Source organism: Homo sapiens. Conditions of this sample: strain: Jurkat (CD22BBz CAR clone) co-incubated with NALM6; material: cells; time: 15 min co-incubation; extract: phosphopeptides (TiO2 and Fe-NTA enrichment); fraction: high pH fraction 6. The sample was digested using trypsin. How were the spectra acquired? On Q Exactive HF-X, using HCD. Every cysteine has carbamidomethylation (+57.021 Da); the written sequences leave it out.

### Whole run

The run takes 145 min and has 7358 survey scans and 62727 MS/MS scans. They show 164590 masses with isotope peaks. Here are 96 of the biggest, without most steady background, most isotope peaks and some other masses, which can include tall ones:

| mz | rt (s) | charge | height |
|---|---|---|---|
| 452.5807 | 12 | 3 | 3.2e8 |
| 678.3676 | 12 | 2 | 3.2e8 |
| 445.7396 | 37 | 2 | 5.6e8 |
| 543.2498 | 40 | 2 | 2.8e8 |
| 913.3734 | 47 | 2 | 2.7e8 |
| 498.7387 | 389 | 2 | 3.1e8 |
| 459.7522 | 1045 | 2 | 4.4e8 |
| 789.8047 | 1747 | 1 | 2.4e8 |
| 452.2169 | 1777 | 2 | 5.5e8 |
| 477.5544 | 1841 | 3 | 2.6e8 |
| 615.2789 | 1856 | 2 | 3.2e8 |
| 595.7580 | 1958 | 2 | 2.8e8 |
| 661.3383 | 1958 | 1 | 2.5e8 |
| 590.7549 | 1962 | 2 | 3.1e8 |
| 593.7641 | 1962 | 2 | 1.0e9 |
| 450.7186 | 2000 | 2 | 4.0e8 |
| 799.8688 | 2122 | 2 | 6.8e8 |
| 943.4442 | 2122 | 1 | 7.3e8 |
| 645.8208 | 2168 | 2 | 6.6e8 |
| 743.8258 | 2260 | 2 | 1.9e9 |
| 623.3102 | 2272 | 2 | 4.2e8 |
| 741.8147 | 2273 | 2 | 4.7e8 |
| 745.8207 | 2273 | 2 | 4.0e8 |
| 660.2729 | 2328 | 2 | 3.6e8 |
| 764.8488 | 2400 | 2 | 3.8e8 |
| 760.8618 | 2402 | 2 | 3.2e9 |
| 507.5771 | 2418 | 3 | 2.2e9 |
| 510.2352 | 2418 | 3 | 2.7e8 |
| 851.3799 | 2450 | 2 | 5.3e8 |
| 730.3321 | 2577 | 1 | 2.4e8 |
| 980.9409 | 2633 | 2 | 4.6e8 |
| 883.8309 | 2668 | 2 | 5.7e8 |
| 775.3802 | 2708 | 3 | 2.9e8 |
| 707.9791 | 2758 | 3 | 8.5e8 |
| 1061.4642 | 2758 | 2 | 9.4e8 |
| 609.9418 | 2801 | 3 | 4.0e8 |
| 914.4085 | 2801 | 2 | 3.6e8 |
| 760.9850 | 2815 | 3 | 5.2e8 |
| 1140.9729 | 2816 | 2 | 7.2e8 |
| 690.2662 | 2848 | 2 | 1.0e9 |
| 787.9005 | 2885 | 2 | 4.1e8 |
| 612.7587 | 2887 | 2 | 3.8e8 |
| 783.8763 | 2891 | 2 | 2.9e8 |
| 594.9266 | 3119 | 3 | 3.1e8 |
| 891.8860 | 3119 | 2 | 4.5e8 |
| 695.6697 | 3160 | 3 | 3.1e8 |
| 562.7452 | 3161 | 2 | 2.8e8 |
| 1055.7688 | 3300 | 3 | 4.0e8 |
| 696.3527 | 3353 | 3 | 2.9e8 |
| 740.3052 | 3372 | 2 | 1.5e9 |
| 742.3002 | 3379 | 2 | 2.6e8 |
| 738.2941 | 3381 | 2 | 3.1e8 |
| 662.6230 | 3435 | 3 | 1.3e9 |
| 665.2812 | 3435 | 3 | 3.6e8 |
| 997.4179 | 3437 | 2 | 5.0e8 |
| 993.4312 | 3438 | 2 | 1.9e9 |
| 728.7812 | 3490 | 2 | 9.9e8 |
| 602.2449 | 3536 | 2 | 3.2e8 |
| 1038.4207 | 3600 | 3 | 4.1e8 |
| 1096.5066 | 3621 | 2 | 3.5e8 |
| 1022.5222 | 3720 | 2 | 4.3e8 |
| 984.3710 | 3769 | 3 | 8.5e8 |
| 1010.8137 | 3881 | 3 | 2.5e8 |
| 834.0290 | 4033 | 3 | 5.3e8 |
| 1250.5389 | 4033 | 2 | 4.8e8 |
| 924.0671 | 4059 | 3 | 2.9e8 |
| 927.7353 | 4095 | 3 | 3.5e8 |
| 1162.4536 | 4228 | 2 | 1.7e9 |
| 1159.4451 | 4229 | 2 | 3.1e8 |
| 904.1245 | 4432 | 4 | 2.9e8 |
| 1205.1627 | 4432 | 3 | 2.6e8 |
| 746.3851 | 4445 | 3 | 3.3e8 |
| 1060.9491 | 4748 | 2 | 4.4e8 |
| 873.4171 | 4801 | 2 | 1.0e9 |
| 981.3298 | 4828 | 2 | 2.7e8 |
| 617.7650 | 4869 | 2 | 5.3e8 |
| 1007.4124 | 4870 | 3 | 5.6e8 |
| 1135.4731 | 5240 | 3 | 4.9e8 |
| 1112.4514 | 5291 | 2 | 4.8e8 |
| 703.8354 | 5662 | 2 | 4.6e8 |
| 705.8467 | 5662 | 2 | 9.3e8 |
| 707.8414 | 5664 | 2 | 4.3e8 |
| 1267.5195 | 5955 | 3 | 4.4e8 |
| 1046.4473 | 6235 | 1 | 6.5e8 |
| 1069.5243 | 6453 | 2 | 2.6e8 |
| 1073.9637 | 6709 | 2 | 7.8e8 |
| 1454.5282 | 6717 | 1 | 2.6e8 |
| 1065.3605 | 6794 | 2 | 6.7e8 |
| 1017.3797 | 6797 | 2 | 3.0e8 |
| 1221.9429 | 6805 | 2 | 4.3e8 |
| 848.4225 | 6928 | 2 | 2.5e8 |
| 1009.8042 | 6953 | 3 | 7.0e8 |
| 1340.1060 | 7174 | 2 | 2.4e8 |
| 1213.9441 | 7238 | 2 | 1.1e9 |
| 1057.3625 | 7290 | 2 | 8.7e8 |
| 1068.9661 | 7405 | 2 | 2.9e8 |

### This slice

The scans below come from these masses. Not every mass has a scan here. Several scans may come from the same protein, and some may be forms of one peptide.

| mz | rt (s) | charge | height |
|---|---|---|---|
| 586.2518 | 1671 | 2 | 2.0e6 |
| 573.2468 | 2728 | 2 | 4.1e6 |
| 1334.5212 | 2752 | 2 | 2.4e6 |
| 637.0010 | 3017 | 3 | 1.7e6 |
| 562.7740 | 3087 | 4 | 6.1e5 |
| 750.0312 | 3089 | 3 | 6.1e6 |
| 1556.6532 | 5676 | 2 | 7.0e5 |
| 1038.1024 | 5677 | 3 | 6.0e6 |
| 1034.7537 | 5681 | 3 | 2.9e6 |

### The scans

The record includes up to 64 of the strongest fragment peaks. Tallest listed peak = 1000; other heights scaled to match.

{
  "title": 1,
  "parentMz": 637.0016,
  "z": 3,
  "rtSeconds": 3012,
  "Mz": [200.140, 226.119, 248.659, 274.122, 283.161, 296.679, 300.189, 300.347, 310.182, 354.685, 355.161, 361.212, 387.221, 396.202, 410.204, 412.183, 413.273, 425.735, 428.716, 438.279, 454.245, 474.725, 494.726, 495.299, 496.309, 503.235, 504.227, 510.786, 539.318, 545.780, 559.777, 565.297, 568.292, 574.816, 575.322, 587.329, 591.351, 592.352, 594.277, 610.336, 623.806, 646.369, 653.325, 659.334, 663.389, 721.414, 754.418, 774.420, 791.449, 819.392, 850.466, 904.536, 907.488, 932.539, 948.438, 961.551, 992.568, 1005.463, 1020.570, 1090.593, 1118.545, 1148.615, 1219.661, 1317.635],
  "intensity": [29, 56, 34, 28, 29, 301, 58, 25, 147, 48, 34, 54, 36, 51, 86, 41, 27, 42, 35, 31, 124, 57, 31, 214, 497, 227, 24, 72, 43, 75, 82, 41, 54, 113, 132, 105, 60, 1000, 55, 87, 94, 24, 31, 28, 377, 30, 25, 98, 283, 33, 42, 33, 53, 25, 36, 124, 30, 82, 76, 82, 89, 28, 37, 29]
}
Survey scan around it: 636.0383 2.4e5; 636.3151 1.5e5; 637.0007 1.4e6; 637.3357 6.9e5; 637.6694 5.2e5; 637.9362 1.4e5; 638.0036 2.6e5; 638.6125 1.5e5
Peptide matches:
- HR(+6.02)LT(+79.97)PQEGLQAPGGSLR(+6.02) 99%
Fragment ions: 226.119 is int(PQ), 248.659 is b4-H3PO4++, 283.161 is b2-NH3, 296.679 is y6++, 300.189 is b2, 355.161 is int(PQE), 361.212 is b6-H3PO4++, 387.221 is y8-H2O++, 410.204 is b6++, 412.183 is int(PQEG), 413.273 is b3, 425.735 is b7-H3PO4++, 438.279 is y4, 454.245 is b8-H3PO4++, 474.725 is b7++, 494.726 is b8-NH3++, 495.299 is y5, 496.309 is b4-H3PO4, 503.235 is b8++, 510.786 is b9-H3PO4++, 559.777 is b9++, 574.816 is b10-H3PO4++, 575.322 is y6-NH3, 592.352 is y6, 610.336 is b11-H3PO4++, 623.806 is b10++, 646.369 is y7-NH3, 653.325 is int(PQEGLQ), 659.334 is b11++, 663.389 is y7, 721.414 is b6-H3PO4, 774.420 is y8-NH3, 791.449 is y8, 819.392 is b6, 850.466 is b7-H3PO4, 904.536 is y9, 907.488 is b8-H3PO4, 948.438 is b7, 961.551 is y10, 1005.463 is b8, 1020.570 is b9-H3PO4, 1090.593 is y11, 1118.545 is b9, 1148.615 is b10-H3PO4, 1219.661 is b11-H3PO4, 1317.635 is b11

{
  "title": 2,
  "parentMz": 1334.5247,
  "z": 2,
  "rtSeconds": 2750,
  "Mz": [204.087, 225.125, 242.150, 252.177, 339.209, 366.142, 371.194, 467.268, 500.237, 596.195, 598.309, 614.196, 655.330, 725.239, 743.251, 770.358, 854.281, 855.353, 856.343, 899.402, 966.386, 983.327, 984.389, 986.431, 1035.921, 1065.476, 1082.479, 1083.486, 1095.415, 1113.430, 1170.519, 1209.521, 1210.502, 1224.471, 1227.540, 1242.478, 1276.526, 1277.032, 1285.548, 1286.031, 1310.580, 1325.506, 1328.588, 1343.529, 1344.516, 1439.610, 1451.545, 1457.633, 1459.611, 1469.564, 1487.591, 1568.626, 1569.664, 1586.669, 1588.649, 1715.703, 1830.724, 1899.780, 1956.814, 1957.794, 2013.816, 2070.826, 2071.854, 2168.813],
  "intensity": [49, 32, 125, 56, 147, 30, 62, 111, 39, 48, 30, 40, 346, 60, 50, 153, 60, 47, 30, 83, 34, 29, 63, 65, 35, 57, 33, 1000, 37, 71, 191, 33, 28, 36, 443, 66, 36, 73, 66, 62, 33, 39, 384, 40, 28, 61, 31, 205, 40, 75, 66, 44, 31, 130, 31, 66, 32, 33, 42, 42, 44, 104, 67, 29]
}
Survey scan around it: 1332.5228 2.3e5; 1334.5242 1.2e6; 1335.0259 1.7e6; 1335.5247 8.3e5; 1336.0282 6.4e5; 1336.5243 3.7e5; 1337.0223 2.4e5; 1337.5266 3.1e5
Peptide matches:
- LQEEGGGS(+79.97)DEEETGSPSEDGMQSAR(+6.02) 99%
Fragment ions: 225.125 is b2-NH3, 242.150 is b2, 252.177 is y2, 339.209 is y3, 371.194 is b3, 467.268 is y4, 500.237 is b4, 598.309 is y5, 655.330 is y6, 770.358 is y7, 855.353 is b9-H3PO4, 899.402 is y8, 984.389 is b10-H3PO4, 986.431 is y9, 1035.921 is y21-H3PO4++, 1065.476 is y10-H2O, 1083.486 is y10, 1113.430 is b11-H3PO4, 1170.519 is y11, 1209.521 is y12-H2O, 1210.502 is y12-NH3, 1227.540 is y12, 1242.478 is b12-H3PO4, 1310.580 is y13-H2O, 1325.506 is parent-H2O++, 1328.588 is y13, 1343.529 is b13-H3PO4, 1439.610 is y14-H2O, 1457.633 is y14, 1487.591 is b15-H3PO4, 1586.669 is y15, 1715.703 is y16, 1899.780 is y18-H3PO4, 2013.816 is y20-H3PO4, 2070.826 is y21-H3PO4, 2168.813 is y21

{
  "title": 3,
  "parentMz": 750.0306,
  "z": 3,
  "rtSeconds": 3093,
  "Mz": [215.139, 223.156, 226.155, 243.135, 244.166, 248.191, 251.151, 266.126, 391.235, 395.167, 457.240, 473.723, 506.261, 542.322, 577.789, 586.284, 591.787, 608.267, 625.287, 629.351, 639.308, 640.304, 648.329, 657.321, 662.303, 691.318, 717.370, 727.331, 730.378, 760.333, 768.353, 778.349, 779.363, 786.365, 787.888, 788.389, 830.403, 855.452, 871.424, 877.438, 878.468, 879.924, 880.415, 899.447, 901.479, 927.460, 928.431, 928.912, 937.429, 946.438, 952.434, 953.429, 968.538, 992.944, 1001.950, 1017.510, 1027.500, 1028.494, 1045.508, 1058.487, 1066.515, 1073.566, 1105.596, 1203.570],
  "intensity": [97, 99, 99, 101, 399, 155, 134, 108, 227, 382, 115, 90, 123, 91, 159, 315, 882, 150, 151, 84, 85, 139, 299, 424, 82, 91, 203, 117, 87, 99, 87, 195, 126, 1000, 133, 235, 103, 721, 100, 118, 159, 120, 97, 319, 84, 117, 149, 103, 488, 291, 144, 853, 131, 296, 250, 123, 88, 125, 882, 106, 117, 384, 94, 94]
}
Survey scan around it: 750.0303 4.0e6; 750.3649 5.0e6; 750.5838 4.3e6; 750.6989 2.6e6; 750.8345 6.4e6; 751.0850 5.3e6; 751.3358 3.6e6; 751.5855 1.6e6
Peptide matches:
- HGAEPQASPAVHLPESPQS(+79.97)PK(+4.03) 95%
Fragment ions: 223.156 is int(HL-CO), 248.191 is y2, 251.151 is int(HL), 266.126 is b3, 395.167 is b4, 473.723 is b10++, 542.322 is y5-H3PO4, 591.787 is b12++, 629.351 is y6-H3PO4, 640.304 is y5, 648.329 is b13++, 691.318 is b7, 717.370 is parent-H3PO4+++, 727.331 is y6, 760.333 is b8-H2O, 778.349 is b8, 855.452 is y8-H3PO4, 878.468 is y17-H3PO4++, 927.460 is y17++, 928.431 is b10-H2O, 946.438 is b10, 953.429 is y8, 968.538 is y9-H3PO4, 1017.510 is a11, 1027.500 is y19++, 1045.508 is b11, 1066.515 is y9, 1105.596 is y10-H3PO4, 1203.570 is y10

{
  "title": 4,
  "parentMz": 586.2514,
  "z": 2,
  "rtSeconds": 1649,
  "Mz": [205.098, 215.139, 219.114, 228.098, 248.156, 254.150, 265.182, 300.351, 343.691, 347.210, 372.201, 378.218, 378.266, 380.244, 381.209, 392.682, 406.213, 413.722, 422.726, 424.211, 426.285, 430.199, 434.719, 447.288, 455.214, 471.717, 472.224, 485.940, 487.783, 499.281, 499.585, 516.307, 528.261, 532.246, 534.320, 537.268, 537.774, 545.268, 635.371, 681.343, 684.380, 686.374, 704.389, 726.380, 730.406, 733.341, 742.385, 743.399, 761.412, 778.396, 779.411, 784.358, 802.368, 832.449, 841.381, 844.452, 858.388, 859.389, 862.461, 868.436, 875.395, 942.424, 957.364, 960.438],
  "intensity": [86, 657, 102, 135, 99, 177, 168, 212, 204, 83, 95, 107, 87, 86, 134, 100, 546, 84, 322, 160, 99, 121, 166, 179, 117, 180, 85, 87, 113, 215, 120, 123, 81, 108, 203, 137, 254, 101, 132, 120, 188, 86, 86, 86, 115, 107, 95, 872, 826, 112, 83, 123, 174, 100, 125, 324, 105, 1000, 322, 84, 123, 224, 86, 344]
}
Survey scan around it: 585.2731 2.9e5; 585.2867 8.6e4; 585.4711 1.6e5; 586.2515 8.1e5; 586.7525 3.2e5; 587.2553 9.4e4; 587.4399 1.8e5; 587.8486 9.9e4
Peptide matches:
- LTGS(+79.97)TSS(+79.97)LNK(+4.03) 90%
- LTGS(+79.97)TS(+79.97)SLNK(+4.03) 10%
These differ only in where the modification sits.
Fragment ions (first sequence): 215.139 is b2, 248.156 is y2-NH3, 254.150 is b3-H2O, 265.182 is y2, 378.266 is y3, 430.199 is y8-H3PO4++, 447.288 is y4-H3PO4, 534.320 is y5-H3PO4, 537.268 is parent-H3PO4++, 545.268 is y4, 635.371 is y6-H3PO4, 733.341 is y6, 802.368 is y7-H3PO4, 859.389 is y8-H3PO4, 957.364 is y8, 960.438 is y9-H3PO4

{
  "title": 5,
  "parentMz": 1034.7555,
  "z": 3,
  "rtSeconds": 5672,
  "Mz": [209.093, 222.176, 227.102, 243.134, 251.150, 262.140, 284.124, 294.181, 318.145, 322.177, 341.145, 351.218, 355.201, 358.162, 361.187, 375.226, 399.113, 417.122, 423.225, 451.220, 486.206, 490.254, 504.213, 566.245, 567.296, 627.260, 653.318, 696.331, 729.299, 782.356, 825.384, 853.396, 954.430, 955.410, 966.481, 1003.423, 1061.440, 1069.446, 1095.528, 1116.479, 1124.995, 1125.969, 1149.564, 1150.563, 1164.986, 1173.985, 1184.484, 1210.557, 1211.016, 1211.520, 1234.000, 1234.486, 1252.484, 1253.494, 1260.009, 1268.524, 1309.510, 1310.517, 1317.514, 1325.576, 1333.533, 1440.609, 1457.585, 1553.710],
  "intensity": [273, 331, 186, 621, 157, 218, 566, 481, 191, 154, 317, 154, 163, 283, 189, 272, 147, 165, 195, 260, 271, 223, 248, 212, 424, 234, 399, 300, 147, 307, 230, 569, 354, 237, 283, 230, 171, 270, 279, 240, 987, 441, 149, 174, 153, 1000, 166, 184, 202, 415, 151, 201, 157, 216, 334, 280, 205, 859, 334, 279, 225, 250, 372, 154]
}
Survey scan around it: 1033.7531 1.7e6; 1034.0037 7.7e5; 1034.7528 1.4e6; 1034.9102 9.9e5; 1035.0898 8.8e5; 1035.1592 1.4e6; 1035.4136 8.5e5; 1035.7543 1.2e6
Peptide matches:
- EPLEDGDPEDDRT(+79.97)LDDDELAEYDLDK 99%
Fragment ions: 209.093 is b2-H2O, 227.102 is b2, 243.134 is int(LE), 262.140 is y2, 322.177 is b3-H2O, 358.162 is int(LED), 375.226 is y3, 451.220 is b4-H2O, 490.254 is y4, 566.245 is b5-H2O, 653.318 is y5, 782.356 is y6, 853.396 is y7, 954.430 is y16-H3PO4++, 966.481 is y8, 1003.423 is y16++, 1095.528 is y9, 1124.995 is y19-H3PO4++, 1164.986 is y19-H2O++, 1173.985 is y19++, 1210.557 is y10, 1211.016 is y21-H3PO4++, 1211.520 is y21-H3PO4++ 13C, 1260.009 is y21++, 1268.524 is y22-H3PO4++, 1317.514 is y22++, 1325.576 is y11, 1440.609 is y12, 1553.710 is y13

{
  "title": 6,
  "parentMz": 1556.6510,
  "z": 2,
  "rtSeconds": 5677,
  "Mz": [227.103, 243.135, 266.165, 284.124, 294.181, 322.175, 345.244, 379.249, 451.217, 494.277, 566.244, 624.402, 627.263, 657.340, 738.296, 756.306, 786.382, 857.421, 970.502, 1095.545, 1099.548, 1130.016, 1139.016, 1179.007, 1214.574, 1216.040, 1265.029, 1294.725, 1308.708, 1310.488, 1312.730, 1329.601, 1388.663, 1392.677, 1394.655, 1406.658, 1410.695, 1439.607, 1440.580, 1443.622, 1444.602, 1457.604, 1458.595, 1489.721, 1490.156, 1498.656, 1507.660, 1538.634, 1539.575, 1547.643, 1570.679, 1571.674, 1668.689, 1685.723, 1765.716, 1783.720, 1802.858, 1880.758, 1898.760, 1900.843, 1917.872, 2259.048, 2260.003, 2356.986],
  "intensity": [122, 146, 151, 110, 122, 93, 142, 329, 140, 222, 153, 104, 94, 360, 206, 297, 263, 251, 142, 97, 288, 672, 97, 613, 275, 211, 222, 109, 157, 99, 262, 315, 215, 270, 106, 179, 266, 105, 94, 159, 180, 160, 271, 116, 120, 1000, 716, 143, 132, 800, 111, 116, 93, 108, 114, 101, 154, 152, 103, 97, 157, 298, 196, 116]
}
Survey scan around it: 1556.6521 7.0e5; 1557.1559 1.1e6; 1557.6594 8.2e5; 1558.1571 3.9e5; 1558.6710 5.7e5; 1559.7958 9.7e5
Against scan 5, this peptide measures about 10.04 Da heavier. The peaks in common include that scan's b2. Moved by the same mass, divided by the ion's charge: that scan's y19++ to 1179.007, y21++ to 1265.029.
Peptide matches:
- EPLEDGDPEDDR(+6.02)T(+79.97)LDDDELAEYDLDK(+4.03) 99%
Fragment ions: 227.103 is b2, 243.135 is int(LE), 266.165 is y2, 322.175 is b3-H2O, 379.249 is y3, 451.217 is b4-H2O, 494.277 is y4, 566.244 is b5-H2O, 627.263 is int(PLEDGD), 657.340 is y5, 738.296 is b7-H2O, 756.306 is b7, 786.382 is y6, 857.421 is y7, 970.502 is y8, 1099.548 is y9, 1130.016 is y19-H3PO4++, 1179.007 is y19++, 1214.574 is y10, 1216.040 is y21-H3PO4++, 1265.029 is y21++, 1329.601 is y11, 1457.604 is b13-H3PO4, 1507.660 is parent-H3PO4++, 1547.643 is parent-H2O++, 1668.689 is b14, 1685.723 is b15-H3PO4, 1802.858 is y15-H3PO4, 1900.843 is y15, 2356.986 is y19

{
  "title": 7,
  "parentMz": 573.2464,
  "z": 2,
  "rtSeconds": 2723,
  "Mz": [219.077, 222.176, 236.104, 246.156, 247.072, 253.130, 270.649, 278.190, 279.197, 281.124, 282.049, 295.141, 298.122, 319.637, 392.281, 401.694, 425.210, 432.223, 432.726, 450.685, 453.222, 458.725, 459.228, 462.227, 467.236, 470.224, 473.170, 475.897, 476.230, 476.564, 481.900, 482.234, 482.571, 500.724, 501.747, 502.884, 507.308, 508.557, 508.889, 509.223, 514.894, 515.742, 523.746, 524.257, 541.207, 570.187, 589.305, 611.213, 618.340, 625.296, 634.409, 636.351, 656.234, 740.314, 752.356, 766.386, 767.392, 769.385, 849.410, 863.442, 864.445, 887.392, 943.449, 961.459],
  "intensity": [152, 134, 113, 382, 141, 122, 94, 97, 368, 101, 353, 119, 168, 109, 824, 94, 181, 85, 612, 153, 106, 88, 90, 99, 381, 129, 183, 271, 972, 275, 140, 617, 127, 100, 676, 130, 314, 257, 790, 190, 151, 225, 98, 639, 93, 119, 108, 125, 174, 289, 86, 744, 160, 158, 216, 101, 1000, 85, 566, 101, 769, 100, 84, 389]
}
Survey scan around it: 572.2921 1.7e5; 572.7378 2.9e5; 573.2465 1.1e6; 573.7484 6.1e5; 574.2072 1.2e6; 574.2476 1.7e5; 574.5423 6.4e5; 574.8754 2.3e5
Peptide matches:
- NS(+79.97)PMEDLGAK(+4.03) 99%
Fragment ions: 222.176 is y2, 279.197 is y3, 281.124 is b3-H3PO4, 282.049 is b2, 392.281 is y4, 432.726 is y8++, 467.236 is y9-H3PO4++, 473.170 is int(PMED), 507.308 is y5, 524.257 is parent-H3PO4++, 541.207 is b5-H3PO4, 618.340 is y6-H2O, 636.351 is y6, 656.234 is b6-H3PO4, 767.392 is y7, 864.445 is y8

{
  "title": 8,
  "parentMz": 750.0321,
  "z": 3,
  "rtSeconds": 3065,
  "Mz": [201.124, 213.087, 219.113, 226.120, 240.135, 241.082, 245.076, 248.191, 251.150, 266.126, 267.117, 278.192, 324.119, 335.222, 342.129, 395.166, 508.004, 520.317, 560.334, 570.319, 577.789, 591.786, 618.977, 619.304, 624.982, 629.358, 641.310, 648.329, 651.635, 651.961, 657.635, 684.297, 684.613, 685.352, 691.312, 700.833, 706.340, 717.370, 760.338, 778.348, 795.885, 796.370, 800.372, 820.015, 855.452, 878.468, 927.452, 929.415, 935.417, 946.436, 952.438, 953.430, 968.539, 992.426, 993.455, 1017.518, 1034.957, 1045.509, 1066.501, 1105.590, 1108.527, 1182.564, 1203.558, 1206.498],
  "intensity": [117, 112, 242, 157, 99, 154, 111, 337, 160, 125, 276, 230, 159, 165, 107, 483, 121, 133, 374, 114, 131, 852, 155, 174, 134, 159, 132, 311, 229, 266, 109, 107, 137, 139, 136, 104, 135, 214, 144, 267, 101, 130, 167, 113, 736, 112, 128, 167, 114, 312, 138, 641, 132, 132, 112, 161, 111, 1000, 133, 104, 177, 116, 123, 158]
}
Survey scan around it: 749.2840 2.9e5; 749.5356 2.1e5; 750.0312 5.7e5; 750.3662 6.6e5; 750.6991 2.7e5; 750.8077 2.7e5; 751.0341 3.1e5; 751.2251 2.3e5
Same precursor as scan 3 and at about the same time. A modification may sit on another residue here, which would move the fragments between the two sites. The peaks in common include that scan's b11, b12++, b13++, y2, y8, y9, y10 and y17++.
Peptide matches:
- HGAEPQASPAVHLPES(+79.97)PQSPK(+4.03) 99%
Fragment ions: 226.120 is int(PQ), 248.191 is y2, 251.150 is int(HL), 266.126 is b3, 335.222 is y3, 395.166 is b4, 560.334 is y5, 591.786 is b12++, 629.358 is y6-H3PO4, 648.329 is b13++, 691.312 is b7, 717.370 is parent-H3PO4+++, 760.338 is b8-H2O, 778.348 is b8, 795.885 is b16-H3PO4++, 855.452 is y8-H3PO4, 878.468 is y17-H3PO4++, 927.452 is y17++, 929.415 is b10-NH3, 935.417 is y8-H2O, 946.436 is b10, 953.430 is y8, 968.539 is y9-H3PO4, 992.426 is b19-NH3++, 1045.509 is b11, 1066.501 is y9, 1105.590 is y10-H3PO4, 1182.564 is b12, 1203.558 is y10

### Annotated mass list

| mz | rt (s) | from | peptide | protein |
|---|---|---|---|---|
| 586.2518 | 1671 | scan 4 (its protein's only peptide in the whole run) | LTGS(+79.97)TSS(+79.97)LNK(+4.03) (site uncertain) | EXOC1 (rests on one peptide) |
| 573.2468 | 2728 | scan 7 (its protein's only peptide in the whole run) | NS(+79.97)PMEDLGAK(+4.03) | TBC1D9B (rests on one peptide) |
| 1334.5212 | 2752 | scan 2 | LQEEGGGS(+79.97)DEEETGSPSEDGMQSAR(+6.02) | PWP1 |
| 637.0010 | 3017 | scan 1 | HR(+6.02)LT(+79.97)PQEGLQAPGGSLR(+6.02) | ARID5A |
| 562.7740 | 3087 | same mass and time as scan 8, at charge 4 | HGAEPQASPAVHLPES(+79.97)PQSPK(+4.03) | ARID5A |
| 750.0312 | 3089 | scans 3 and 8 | HGAEPQASPAVHLPES(+79.97)PQSPK(+4.03) | ARID5A |
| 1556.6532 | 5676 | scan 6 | EPLEDGDPEDDR(+6.02)T(+79.97)LDDDELAEYDLDK(+4.03) | PWP1 |
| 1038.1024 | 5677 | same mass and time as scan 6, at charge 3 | EPLEDGDPEDDR(+6.02)T(+79.97)LDDDELAEYDLDK(+4.03) | PWP1 |
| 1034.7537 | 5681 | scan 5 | EPLEDGDPEDDRT(+79.97)LDDDELAEYDLDK | PWP1 |

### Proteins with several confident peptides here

- Scans 1, 3 and 8: 2 peptides of AT-rich interactive domain-containing protein 5A (ARID5A, Q03989). These scans cover residues 282-302 and 310-326 of its 594 residues.
- Scans 2, 5 and 6: 2 peptides of Periodic tryptophan protein 1 homolog (PWP1, Q13610). These scans cover residues 43-67 and 74-99 of its 501 residues.